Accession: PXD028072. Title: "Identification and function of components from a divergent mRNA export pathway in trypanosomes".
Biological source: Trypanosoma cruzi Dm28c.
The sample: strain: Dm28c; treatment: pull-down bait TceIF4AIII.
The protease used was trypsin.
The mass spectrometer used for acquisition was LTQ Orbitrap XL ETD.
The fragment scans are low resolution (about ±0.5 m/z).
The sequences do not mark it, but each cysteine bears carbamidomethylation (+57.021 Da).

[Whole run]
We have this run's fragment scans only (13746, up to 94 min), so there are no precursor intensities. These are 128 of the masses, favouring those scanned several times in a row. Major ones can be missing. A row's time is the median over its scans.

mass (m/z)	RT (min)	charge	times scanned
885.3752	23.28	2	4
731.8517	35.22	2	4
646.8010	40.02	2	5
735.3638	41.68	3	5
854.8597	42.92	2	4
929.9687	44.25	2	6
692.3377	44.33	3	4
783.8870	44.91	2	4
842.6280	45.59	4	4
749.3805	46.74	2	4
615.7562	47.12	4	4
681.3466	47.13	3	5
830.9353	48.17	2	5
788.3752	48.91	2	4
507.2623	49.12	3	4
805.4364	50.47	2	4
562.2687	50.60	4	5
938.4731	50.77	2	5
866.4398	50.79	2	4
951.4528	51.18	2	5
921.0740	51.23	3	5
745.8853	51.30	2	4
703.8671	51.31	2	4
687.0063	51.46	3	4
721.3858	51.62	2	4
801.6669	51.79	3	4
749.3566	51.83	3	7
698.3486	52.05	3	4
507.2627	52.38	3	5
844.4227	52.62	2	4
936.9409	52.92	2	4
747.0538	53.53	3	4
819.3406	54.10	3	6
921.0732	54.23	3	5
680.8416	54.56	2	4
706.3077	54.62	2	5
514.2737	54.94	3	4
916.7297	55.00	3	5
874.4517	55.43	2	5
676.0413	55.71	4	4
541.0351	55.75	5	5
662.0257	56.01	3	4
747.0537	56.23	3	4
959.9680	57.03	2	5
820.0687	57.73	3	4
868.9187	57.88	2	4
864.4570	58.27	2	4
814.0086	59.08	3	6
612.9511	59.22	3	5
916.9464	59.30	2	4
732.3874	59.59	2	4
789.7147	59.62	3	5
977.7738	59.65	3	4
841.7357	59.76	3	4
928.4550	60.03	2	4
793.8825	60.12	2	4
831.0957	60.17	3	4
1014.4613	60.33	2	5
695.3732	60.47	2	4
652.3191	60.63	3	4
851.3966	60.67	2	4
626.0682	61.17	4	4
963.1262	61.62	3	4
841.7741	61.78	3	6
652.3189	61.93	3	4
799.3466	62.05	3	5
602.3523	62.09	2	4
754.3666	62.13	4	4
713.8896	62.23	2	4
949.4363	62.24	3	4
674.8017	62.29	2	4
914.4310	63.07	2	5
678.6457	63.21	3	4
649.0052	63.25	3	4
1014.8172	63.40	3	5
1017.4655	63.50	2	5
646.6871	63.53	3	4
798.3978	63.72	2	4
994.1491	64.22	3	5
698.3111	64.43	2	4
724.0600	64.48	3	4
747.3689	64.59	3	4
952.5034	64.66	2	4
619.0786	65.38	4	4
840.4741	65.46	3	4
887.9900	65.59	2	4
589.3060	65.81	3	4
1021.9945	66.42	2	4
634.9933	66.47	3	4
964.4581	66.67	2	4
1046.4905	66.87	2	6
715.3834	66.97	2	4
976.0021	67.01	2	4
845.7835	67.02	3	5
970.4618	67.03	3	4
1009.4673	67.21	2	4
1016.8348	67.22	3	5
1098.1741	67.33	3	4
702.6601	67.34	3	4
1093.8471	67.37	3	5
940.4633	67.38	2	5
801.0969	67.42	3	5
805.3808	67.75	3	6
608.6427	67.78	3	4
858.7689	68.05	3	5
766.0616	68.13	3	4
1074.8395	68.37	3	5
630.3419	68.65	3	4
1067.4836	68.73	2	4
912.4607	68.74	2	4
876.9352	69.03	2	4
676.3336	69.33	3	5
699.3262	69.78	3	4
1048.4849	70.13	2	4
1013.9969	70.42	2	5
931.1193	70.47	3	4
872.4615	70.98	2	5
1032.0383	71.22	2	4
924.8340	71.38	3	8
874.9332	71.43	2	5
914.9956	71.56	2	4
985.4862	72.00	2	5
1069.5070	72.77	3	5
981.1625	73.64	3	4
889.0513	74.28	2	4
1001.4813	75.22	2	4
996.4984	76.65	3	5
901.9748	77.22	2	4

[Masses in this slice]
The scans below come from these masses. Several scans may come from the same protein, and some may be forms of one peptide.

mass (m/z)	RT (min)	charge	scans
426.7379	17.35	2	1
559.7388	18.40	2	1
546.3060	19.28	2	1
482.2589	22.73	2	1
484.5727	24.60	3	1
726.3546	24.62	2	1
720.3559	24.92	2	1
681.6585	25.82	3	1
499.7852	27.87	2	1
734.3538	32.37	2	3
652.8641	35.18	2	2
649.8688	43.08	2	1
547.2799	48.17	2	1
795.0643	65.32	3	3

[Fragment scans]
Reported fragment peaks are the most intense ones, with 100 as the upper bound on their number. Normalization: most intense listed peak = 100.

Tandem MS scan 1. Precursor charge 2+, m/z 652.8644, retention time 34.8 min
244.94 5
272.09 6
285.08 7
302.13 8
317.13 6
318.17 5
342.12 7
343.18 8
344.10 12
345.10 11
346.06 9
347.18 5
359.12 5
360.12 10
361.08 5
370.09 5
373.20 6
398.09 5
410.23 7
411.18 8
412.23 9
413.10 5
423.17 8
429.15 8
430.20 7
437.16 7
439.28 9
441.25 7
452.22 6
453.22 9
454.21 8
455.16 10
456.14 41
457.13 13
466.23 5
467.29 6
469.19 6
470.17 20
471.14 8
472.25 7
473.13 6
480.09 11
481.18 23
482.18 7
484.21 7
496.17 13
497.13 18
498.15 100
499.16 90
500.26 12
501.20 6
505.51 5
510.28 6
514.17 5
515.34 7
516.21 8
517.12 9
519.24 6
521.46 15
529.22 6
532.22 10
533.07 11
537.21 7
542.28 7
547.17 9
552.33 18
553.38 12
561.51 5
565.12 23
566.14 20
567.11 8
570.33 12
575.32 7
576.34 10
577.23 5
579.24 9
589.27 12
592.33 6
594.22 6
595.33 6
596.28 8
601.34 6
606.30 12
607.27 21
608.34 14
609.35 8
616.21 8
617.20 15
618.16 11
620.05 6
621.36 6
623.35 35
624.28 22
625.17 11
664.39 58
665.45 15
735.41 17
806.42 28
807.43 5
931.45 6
Possible peptides: {"GAIASVAAPPPPEK": "99%"}
Fragment annotation: 664.39 (y6), 623.35 (b8-H2O), 806.42 (y8), 481.18 (b6-H2O), 470.17 (y4), 552.33 (b7-H2O), 735.41 (y7), 665.45 (y6 isotope), 570.33 (b7), 453.22 (y4-NH3 or y9 2+), 471.14 (y4 isotope), 542.28 (a7), 482.18 (b6-H2O isotope), 452.22 (y4-H2O), 373.20 (y3)

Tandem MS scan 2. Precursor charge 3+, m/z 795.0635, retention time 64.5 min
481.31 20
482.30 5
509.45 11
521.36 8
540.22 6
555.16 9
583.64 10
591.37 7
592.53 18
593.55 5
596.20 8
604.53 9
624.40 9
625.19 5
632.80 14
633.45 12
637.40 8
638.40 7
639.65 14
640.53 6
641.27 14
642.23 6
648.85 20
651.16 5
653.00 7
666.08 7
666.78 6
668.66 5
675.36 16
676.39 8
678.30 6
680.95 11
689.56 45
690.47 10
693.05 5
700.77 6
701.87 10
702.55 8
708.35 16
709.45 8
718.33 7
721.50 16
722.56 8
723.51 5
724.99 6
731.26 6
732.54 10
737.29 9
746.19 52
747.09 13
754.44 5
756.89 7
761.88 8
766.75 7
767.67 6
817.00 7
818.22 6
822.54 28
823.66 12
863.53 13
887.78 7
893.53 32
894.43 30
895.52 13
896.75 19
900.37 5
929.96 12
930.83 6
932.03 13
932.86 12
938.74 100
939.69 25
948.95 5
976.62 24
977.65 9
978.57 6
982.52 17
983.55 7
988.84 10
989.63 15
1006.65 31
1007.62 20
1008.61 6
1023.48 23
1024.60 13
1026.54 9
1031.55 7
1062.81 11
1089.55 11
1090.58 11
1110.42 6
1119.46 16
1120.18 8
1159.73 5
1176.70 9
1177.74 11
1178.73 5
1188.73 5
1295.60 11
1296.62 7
Possible peptides: {"VSGIHDEDEPQGIIATEANFLK": "99%"}
Fragment annotation: 746.19 (b14 2+), 689.56 (b13 2+), 893.53 (y8), 1006.65 (y9), 822.54 (y7), 1007.62 (y9 isotope), 896.75 (b17 2+), 592.53 (y5), 982.52 (b9), 1119.46 (b21 2+), 721.50 (y6), 632.80 (b12 2+), 932.03 (b18 2+), 1062.81 (b20 2+), 604.53 (b11 2+), 1176.70 (y11), 722.56 (y6 isotope), 521.36 (y4), 653.00 (y12 2+), 983.55 (b9 isotope), 591.37 (b6-H2O), 593.55 (y5 isotope), 1159.73 (y11-NH3)

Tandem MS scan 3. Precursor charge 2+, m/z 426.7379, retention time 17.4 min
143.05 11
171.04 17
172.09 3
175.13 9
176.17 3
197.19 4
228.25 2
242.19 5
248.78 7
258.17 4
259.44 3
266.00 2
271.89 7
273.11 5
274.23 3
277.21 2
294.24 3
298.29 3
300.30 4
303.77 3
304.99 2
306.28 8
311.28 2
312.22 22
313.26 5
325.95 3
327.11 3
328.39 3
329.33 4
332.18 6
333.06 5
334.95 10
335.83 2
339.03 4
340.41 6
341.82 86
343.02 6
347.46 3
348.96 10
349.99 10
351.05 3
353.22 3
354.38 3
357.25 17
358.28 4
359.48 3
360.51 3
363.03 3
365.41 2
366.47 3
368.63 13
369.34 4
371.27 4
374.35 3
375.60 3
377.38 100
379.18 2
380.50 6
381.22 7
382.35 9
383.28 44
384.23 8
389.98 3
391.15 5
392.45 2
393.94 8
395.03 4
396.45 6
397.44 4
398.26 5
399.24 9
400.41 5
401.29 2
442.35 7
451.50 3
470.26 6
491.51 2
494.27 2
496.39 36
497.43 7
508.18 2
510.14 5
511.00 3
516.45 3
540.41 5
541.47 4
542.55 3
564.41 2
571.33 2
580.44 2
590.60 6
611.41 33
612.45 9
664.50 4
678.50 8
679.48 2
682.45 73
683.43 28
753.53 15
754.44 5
Possible peptides: {"VAADLAHR": "99%"}
Fragment annotation: 377.38 (y7 2+), 341.82 (y6 2+), 682.45 (y6), 383.28 (y3), 496.39 (y4), 611.41 (y5), 683.43 (y6 isotope), 312.22 (y2), 357.25 (b4), 171.04 (b2), 753.53 (y7), 143.05 (a2), 612.45 (y5 isotope), 175.13 (y1), 384.23 (y3 isotope), 678.50 (b7), 497.43 (y4 isotope), 470.26 (b5), 242.19 (b3), 754.44 (y7 isotope), 358.28 (b4 isotope), 294.24 (y2-H2O), 679.48 (b7 isotope)

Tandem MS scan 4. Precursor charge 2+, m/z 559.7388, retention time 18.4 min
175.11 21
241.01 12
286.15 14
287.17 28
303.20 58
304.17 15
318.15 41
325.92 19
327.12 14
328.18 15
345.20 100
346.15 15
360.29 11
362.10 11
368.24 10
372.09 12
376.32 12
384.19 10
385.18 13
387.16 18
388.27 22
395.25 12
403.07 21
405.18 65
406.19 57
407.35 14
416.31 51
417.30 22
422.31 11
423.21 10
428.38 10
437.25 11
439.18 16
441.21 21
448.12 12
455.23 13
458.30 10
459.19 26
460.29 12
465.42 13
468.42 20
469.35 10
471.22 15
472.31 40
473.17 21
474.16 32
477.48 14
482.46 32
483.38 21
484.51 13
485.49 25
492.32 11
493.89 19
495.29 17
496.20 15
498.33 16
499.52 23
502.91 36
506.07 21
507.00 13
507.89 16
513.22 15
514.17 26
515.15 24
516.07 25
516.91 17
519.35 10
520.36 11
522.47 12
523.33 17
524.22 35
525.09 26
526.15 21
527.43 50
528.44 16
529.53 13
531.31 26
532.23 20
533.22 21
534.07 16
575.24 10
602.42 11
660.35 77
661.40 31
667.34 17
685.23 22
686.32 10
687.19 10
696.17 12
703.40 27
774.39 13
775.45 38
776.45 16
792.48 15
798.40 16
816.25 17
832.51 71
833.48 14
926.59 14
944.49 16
Possible peptides: {"GGGDGDDEIQR": "99%"}
Fragment annotation: 660.35 (y5), 832.51 (y7), 303.20 (y2), 416.31 (y3), 775.45 (y6), 502.91 (y9 2+), 474.16 (y8 2+), 661.40 (y5 isotope), 287.17 (b4), 459.19 (b6), 685.23 (b8-H2O), 175.11 (y1), 441.21 (b6-H2O), 944.49 (b10), 776.45 (y6 isotope), 833.48 (y7 isotope), 686.32 (b8-H2O isotope)

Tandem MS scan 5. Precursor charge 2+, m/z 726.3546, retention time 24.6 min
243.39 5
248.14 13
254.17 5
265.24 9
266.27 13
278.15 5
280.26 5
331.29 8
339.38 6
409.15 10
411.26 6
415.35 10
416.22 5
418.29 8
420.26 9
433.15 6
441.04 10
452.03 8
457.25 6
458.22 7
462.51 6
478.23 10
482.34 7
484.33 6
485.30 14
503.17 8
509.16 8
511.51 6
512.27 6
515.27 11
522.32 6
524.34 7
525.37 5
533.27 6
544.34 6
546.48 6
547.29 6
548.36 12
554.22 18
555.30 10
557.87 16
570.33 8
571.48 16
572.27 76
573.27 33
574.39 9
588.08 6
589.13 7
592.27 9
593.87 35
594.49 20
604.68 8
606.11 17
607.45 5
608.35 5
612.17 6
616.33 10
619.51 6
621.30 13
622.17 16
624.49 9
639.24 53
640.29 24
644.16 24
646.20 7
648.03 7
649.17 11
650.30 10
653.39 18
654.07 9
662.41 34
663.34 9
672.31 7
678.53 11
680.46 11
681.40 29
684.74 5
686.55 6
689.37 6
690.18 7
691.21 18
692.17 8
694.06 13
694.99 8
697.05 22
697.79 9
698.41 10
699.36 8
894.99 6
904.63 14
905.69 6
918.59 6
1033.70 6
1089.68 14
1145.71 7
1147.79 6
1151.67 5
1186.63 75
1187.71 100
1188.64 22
Possible peptides: {"GAHPGGGGAIELQCK": "99%"}
Fragment annotation: 1186.63 (y12), 593.87 (y12 2+), 662.41 (b9), 904.63 (b11), 1089.68 (y11), 248.14 (b3-H2O), 266.27 (b3), 548.36 (y4), 663.34 (b9 isotope), 420.26 (b5), 418.29 (y3-NH3), 1145.71 (b13), 905.69 (b11 isotope), 918.59 (y8)

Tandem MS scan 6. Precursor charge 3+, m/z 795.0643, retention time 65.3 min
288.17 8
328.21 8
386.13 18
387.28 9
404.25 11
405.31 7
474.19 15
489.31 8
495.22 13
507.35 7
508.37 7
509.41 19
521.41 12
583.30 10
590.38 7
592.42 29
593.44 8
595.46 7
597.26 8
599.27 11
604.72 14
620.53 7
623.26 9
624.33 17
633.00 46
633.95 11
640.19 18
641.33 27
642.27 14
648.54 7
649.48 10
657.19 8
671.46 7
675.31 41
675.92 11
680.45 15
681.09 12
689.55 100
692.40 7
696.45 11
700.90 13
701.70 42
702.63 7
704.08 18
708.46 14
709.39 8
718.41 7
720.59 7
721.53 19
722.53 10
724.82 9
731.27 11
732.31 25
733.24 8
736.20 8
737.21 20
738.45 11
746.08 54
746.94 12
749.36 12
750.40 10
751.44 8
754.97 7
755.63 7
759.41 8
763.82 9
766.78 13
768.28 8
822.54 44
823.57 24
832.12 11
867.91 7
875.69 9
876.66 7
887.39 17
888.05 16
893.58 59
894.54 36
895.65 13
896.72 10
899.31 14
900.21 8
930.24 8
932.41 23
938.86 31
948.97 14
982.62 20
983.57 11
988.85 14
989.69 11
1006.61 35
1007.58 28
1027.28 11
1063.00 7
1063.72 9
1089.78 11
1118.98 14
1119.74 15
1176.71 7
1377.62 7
The same precursor as scan 2. Recurring here: scan 2's b14 2+, y4, y5, y6, y7, y8, y9 and y11.
Possible peptides: {"VSGIHDEDEPQGIIATEANFLK": "99%"}
Fragment annotation: 689.55 (b13 2+), 893.58 (y8), 746.08 (b14 2+), 633.00 (b12 2+), 822.54 (y7), 701.70 (y13 2+), 894.54 (y8 isotope), 1006.61 (y9), 592.42 (y5), 1007.58 (y9 isotope), 982.62 (b9), 721.53 (y6), 680.45 (b13-H2O 2+), 1119.74 (y10), 521.41 (y4), 832.12 (b16 2+), 983.57 (b9 isotope), 722.53 (y6 isotope), 593.44 (y5 isotope), 1377.62 (b13), 595.46 (b11-H2O 2+), 1176.71 (y11)

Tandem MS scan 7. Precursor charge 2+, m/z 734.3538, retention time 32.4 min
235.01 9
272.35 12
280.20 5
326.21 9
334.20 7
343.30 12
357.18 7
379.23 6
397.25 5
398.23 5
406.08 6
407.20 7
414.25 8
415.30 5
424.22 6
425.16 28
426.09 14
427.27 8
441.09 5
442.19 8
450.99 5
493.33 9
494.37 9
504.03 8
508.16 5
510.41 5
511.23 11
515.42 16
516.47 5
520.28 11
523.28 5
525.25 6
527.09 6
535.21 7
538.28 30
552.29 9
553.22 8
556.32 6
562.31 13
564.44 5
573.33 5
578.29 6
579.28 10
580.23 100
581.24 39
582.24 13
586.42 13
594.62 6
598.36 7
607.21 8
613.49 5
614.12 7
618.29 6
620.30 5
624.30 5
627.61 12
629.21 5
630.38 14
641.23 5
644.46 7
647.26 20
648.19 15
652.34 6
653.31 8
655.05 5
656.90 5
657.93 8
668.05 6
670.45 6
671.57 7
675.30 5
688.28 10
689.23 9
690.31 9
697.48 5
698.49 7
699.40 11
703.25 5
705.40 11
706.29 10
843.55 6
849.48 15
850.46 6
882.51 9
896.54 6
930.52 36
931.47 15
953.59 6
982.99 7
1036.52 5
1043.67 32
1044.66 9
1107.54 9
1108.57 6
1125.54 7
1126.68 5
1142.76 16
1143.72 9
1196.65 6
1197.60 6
Possible peptides: {"[Formyl]-HCVISQEATAAPR": "85%"}
Fragment annotation: 930.52 (y9), 1043.67 (y10), 538.28 (b4), 425.16 (b3), 515.42 (y5), 1142.76 (y11), 931.47 (y9 isotope), 586.42 (y6), 272.35 (y2), 343.30 (y3), 520.28 (b4-H2O), 882.51 (b7), 1044.66 (y10 isotope), 1143.72 (y11 isotope), 1107.54 (b10-H2O), 326.21 (b2), 414.25 (y4), 698.49 (y7-NH3), 1125.54 (b10), 407.20 (b3-H2O), 843.55 (y8), 953.59 (b8), 1196.65 (b11), 516.47 (y5 isotope), 1036.52 (b9-H2O), 1126.68 (b10 isotope), 510.41 (a4), 697.48 (y7-H2O)

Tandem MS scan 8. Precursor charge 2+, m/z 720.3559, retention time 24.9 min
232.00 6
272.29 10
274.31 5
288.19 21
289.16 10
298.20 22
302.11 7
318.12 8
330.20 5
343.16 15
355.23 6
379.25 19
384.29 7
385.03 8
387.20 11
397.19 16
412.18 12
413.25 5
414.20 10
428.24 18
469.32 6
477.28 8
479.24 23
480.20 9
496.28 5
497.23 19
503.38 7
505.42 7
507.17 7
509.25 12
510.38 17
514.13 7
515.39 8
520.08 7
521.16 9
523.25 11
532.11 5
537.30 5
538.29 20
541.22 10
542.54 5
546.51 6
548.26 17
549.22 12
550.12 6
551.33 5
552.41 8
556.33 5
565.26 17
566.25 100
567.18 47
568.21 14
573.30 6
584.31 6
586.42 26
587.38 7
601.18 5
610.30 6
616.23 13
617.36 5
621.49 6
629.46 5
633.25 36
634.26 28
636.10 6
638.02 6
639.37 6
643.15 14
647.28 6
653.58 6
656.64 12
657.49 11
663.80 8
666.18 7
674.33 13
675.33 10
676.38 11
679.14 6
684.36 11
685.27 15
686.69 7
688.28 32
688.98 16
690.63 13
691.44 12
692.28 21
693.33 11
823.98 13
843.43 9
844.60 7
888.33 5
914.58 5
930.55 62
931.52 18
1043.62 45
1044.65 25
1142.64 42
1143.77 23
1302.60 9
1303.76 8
Compared with scan 7, this peptide measures about 28.00 Da lighter. Recurring here: scan 7's y3, y4, y5, y6, y8, y9, y10 and y11. Moved by the same mass: scan 7's b2 to 298.20, b3 to 397.19, b4 to 510.38.
Possible peptides: {"HCVISQEATAAPR": "99%"}
Fragment annotation: 930.55 (y9), 1043.62 (y10), 1142.64 (y11), 633.25 (b12 2+), 586.42 (y6), 1044.65 (y10 isotope), 1143.77 (y11 isotope), 298.20 (b2), 379.25 (b3-H2O), 931.52 (y9 isotope), 510.38 (b4), 397.19 (b3), 343.16 (y3), 272.29 (y2), 414.20 (y4), 843.43 (y8), 1302.60 (y12), 515.39 (y5), 1303.76 (y12 isotope), 587.38 (y6 isotope)

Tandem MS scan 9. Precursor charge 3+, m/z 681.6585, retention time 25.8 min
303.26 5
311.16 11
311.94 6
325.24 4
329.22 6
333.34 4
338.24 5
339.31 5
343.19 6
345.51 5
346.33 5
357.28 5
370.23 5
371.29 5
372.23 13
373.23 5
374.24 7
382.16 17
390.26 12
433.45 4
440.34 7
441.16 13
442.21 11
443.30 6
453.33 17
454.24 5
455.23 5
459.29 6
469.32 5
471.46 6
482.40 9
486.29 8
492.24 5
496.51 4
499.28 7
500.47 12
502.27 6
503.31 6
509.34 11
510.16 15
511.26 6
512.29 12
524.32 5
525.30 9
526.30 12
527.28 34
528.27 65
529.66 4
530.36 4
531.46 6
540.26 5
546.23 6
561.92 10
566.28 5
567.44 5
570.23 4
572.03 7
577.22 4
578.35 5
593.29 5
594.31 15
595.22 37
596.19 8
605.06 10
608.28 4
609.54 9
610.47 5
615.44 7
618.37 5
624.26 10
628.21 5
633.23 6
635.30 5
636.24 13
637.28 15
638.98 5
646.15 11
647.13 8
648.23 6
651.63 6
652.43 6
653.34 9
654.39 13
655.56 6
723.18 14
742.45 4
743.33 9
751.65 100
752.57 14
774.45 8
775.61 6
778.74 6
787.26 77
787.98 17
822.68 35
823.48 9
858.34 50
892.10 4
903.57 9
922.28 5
Possible peptides: {"EAQAAAGSNGDDEVKQEVPK": "90%"}
Fragment annotation: 751.65 (y14 2+), 787.26 (y15 2+), 858.34 (y17 2+), 822.68 (y16 2+), 382.16 (b4-H2O), 453.33 (y12 3+ or b5-H2O), 723.18 (y13 2+), 372.23 (a4), 311.16 (b3-H2O), 482.40 (y13 3+), 525.30 (b6-NH3 or y15 3+), 329.22 (b3), 343.19 (y3)

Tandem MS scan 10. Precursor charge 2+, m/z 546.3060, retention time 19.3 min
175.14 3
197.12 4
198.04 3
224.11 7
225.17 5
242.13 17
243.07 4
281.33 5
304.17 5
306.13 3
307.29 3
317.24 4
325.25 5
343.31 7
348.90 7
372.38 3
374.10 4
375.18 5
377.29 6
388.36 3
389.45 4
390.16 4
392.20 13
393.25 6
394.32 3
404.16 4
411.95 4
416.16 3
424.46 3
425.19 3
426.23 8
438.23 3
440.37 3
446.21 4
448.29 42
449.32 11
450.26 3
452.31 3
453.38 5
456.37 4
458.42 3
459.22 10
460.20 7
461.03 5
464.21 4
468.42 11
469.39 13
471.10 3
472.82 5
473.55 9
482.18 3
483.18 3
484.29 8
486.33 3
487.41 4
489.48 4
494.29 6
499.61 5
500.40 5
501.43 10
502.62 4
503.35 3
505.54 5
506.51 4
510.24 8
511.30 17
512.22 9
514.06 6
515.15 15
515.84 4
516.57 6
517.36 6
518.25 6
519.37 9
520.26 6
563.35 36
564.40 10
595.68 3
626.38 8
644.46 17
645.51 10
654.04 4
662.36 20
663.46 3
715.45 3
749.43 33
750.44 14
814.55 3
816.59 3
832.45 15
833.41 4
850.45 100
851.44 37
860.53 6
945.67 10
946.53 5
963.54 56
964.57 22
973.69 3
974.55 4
Possible peptides: {"KLTSVDATTR": "99%"}
Fragment annotation: 850.45 (y8), 963.54 (y9), 448.29 (y4), 851.44 (y8 isotope), 563.35 (y5), 749.43 (y7), 964.57 (y9 isotope), 662.36 (y6), 644.46 (b6), 242.13 (b2), 511.30 (b5-H2O), 832.45 (y8-H2O), 750.44 (y7 isotope), 449.32 (y4 isotope), 564.40 (y5 isotope), 626.38 (b6-H2O), 343.31 (b3), 224.11 (b2-H2O), 377.29 (y3), 325.25 (b3-H2O), 175.14 (y1), 715.45 (b7), 663.46 (y6 isotope)

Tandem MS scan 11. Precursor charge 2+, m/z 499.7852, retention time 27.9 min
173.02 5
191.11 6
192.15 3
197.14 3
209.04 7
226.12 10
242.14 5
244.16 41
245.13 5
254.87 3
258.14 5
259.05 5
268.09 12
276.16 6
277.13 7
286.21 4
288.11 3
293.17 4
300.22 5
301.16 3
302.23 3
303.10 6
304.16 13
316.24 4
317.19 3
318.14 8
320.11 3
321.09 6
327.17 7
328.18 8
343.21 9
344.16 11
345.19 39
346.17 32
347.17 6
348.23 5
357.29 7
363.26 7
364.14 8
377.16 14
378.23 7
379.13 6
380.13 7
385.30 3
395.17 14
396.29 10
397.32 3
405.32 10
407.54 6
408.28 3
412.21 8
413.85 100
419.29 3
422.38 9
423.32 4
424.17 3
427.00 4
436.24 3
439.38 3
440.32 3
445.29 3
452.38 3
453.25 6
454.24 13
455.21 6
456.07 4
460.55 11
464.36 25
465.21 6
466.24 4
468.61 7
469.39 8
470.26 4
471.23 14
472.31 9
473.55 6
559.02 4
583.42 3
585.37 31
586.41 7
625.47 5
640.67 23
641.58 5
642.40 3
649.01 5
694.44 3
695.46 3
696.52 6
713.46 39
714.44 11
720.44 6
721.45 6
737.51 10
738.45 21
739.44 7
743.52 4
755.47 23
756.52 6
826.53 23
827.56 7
Possible peptides: {"ATLQNNLPK": "99%"}
Fragment annotation: 413.85 (y7 2+), 244.16 (y2), 713.46 (y6), 585.37 (y5), 464.36 (y8 2+), 826.53 (y7), 755.47 (b7), 738.45 (b7-NH3), 471.23 (y4), 714.44 (y6 isotope), 737.51 (b7-H2O), 226.12 (y2-H2O), 357.29 (y3), 586.41 (y5 isotope), 827.56 (y7 isotope), 739.44 (b7-NH3 isotope), 756.52 (b7 isotope), 286.21 (b3)

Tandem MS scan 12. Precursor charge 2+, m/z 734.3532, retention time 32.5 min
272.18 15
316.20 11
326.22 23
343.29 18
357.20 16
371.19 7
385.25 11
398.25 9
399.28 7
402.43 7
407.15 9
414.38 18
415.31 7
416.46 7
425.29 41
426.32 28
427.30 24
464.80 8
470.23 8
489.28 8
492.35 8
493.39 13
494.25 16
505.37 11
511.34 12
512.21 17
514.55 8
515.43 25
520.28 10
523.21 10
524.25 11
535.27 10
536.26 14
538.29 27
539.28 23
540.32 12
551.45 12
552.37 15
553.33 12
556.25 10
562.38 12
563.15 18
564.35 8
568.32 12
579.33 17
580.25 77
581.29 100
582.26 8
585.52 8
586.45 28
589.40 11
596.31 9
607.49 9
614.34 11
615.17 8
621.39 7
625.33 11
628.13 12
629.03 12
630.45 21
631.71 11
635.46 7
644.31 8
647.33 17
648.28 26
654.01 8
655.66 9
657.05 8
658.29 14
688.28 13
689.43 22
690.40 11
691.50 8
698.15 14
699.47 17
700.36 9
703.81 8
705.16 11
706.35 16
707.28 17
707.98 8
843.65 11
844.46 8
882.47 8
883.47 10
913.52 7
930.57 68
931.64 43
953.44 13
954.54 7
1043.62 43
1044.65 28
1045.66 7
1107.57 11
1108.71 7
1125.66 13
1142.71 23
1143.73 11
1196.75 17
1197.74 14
The same precursor as scan 7 and at about the same time. Recurring here: that scan's y3, y4, y5, y6, y8, y9, y10 and y11.
Possible peptides: {"[Formyl]-HCVISQEATAAPR": "85%"}
Fragment annotation: 930.57 (y9), 1043.62 (y10), 931.64 (y9 isotope), 425.29 (b3), 586.45 (y6), 1044.65 (y10 isotope), 538.29 (b4), 515.43 (y5), 1142.71 (y11), 326.22 (b2), 414.38 (y4), 343.29 (y3), 272.18 (y2), 953.44 (b8), 1125.66 (b10 or y11-NH3), 625.33 (b5), 1143.73 (y11 isotope), 843.65 (y8), 1107.57 (b10-H2O), 520.28 (b4-H2O), 882.47 (b7), 913.52 (y9-NH3), 954.54 (b8 isotope), 415.31 (y4 isotope)

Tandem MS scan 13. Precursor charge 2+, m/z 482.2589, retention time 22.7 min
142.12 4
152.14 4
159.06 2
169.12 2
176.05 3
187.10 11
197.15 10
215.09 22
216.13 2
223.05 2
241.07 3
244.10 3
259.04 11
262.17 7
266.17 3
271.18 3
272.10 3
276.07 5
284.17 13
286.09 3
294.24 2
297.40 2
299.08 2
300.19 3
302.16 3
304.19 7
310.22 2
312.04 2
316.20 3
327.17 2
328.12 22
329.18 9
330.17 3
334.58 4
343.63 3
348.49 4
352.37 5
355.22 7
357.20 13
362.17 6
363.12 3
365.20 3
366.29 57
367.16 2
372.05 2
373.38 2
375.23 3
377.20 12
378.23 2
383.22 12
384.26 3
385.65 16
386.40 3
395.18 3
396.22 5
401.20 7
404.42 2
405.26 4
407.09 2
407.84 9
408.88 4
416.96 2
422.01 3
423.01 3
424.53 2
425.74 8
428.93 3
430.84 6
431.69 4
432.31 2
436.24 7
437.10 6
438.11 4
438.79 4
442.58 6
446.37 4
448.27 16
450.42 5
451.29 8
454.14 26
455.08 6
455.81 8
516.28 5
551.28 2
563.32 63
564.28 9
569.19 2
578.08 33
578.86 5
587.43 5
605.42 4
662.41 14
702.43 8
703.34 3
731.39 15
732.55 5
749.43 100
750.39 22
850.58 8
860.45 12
Compared with scan 10, the neutral mass is about 128.09 Da lighter. Recurring here: scan 10's y3, y4, y5, y6, y7 and y8. Shifted by that mass: scan 10's b3 to 215.09 (b2 here), b6 to 516.28 (b5 here), b7 to 587.43 (b6 here).
Possible peptides: {"LTSVDATTR": "99%"}
Fragment annotation: 749.43 (y7), 563.32 (y5), 366.29 (y7-H2O 2+), 215.09 (b2), 750.39 (y7 isotope), 448.27 (y4), 731.39 (y7-H2O), 662.41 (y6), 284.17 (b3-H2O), 377.20 (y3), 383.22 (b4-H2O), 187.10 (a2), 197.15 (b2-H2O), 564.28 (y5 isotope), 850.58 (y8), 401.20 (b4), 516.28 (b5), 587.43 (b6), 732.55 (y7-H2O isotope), 302.16 (b3), 384.26 (b4-H2O isotope), 378.23 (y3 isotope)

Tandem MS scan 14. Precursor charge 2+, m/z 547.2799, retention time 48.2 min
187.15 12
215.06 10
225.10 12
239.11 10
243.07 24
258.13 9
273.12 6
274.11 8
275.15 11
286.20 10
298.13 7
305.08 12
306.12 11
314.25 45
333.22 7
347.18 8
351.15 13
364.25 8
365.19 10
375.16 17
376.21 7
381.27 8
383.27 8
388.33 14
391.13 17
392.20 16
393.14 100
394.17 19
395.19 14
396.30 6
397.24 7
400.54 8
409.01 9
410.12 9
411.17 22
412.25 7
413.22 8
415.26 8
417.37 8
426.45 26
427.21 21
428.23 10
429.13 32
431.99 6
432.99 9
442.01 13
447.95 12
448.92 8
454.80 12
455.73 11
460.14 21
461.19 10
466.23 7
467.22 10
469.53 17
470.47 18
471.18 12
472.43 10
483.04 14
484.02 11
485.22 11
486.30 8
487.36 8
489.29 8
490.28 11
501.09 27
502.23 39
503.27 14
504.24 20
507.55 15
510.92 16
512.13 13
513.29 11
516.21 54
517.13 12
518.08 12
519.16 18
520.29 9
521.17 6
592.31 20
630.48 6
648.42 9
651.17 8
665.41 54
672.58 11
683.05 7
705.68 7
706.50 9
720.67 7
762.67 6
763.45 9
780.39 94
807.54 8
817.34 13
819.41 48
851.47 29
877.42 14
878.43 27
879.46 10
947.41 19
Possible peptides: {"EIADFDKQK": "99%"}
Fragment annotation: 780.39 (y6), 665.41 (y5), 819.41 (b7), 314.25 (b3), 429.13 (b4), 851.47 (y7), 243.07 (b2), 411.17 (b4-H2O), 947.41 (b8), 225.10 (b2-H2O), 275.15 (y2), 215.06 (a2), 286.20 (a3), 258.13 (y2-NH3), 412.25 (b4-H2O isotope), 333.22 (y5 2+)

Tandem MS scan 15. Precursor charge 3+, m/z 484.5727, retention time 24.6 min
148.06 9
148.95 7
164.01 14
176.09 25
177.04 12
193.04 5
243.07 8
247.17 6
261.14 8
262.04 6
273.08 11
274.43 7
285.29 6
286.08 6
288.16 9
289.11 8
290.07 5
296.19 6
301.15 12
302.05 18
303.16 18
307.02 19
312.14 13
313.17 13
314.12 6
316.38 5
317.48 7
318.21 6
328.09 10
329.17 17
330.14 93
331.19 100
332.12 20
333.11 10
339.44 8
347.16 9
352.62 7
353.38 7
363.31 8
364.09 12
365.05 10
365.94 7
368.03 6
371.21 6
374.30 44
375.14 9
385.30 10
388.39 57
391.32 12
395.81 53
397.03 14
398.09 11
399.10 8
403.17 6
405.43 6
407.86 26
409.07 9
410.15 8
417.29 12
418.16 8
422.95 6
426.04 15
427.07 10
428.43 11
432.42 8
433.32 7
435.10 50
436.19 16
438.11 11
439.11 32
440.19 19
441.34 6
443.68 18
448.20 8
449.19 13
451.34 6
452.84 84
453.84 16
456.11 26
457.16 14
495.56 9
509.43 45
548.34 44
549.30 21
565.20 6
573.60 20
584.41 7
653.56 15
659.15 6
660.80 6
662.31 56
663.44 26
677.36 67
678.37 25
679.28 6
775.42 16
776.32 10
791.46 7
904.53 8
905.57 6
Possible peptides: {"GAHPGGGGAIELQCK": "99%"}
Fragment annotation: 452.84 (b11 2+), 677.36 (y5), 388.39 (b10 2+), 662.31 (b9 or y13 2+), 395.81 (y6 2+), 435.10 (y3), 509.43 (b12 2+), 548.34 (y4), 678.37 (y5 isotope), 549.30 (y4 isotope), 573.60 (b13 2+), 307.02 (y2), 436.19 (y3 isotope), 775.42 (b10), 653.56 (b14 2+ or y13-H2O 2+), 449.19 (a6), 904.53 (b11), 363.31 (b4), 296.19 (b8 2+)

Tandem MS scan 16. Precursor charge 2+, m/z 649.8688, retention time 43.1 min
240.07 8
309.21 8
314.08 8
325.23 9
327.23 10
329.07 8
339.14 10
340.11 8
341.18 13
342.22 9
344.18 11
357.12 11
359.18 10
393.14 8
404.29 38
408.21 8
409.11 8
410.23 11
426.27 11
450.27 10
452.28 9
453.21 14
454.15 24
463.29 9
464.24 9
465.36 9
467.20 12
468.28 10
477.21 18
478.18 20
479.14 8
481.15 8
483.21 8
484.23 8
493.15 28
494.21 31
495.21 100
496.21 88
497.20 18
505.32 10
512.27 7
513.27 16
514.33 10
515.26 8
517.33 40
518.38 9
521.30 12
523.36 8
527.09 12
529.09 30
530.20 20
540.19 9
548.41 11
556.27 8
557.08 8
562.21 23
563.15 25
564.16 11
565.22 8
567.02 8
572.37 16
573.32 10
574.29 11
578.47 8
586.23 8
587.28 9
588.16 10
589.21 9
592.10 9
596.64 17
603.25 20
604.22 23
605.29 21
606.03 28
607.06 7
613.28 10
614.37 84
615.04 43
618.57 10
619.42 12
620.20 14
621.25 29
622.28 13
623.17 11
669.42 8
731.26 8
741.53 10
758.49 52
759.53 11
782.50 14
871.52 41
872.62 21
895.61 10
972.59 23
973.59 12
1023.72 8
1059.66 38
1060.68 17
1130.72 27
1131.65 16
Possible peptides: {"APASTIQILGAEK": "99%"}
Fragment annotation: 614.37 (y12 2+), 758.49 (y7), 871.52 (y8), 517.33 (y5), 404.29 (y4), 1059.66 (y10), 1130.72 (y11), 972.59 (y9), 872.62 (y8 isotope), 1060.68 (y10 isotope), 1131.65 (y11 isotope), 782.50 (b8), 973.59 (y9 isotope), 759.53 (y7 isotope), 410.23 (b5-H2O), 327.23 (b4), 895.61 (b9), 518.38 (y5 isotope), 669.42 (b7), 309.21 (b4-H2O), 523.36 (b6-H2O), 1023.72 (b11), 240.07 (b3), 557.08 (y11-H2O 2+)

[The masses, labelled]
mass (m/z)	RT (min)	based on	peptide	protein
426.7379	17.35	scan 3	VAADLAHR	RNA 3'-terminal phosphate cyclase-like protein (V5DKG4)
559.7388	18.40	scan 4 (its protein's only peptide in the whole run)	GGGDGDDEIQR	Proteasome regulatory ATPase subunit 1 (V5B5X1) (rests on one peptide)
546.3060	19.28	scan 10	KLTSVDATTR	RNA 3'-terminal phosphate cyclase-like protein (V5DKG4)
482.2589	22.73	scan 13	LTSVDATTR	RNA 3'-terminal phosphate cyclase-like protein (V5DKG4)
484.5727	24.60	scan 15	GAHPGGGGAIELQCK	RNA 3'-terminal phosphate cyclase-like protein (V5DKG4)
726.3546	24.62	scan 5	GAHPGGGGAIELQCK	RNA 3'-terminal phosphate cyclase-like protein (V5DKG4)
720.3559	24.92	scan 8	HCVISQEATAAPR	RNA 3'-terminal phosphate cyclase-like protein (V5DKG4)
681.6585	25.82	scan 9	EAQAAAGSNGDDEVKQEVPK	Nucleolar protein 56 (V5AU06)
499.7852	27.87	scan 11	ATLQNNLPK	Glyceraldehyde-3-phosphate dehydrogenase, glycosomal (P22513)
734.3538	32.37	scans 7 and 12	[Formyl]-HCVISQEATAAPR	RNA 3'-terminal phosphate cyclase-like protein (V5DKG4)
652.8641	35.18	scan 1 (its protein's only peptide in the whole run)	GAIASVAAPPPPEK	Uncharacterized protein (V5DLL6) (rests on one peptide)
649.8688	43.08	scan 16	APASTIQILGAEK	Nucleolar protein 56 (V5AU06)
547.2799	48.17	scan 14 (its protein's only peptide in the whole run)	EIADFDKQK	Flagellar attachment zone protein 1 conserved domain-containing protein (V5BL02) (rests on one peptide)
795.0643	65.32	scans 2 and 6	VSGIHDEDEPQGIIATEANFLK	RNA 3'-terminal phosphate cyclase-like protein (V5DKG4)

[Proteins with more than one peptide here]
- Scans 2, 3, 5, 6, 7, 8, 10, 12, 13 and 15: 6 peptides of RNA 3'-terminal phosphate cyclase-like protein (TCDM_03424, V5DKG4). These scans cover residues 26-47, 149-163, 167-176, 191-198 and 246-258 of its 362 residues.
- Scans 9 and 16: 2 peptides of Nucleolar protein 56 (TCDM_07668, V5AU06). These scans cover residues 331-343 and 452-471 of its 481 residues.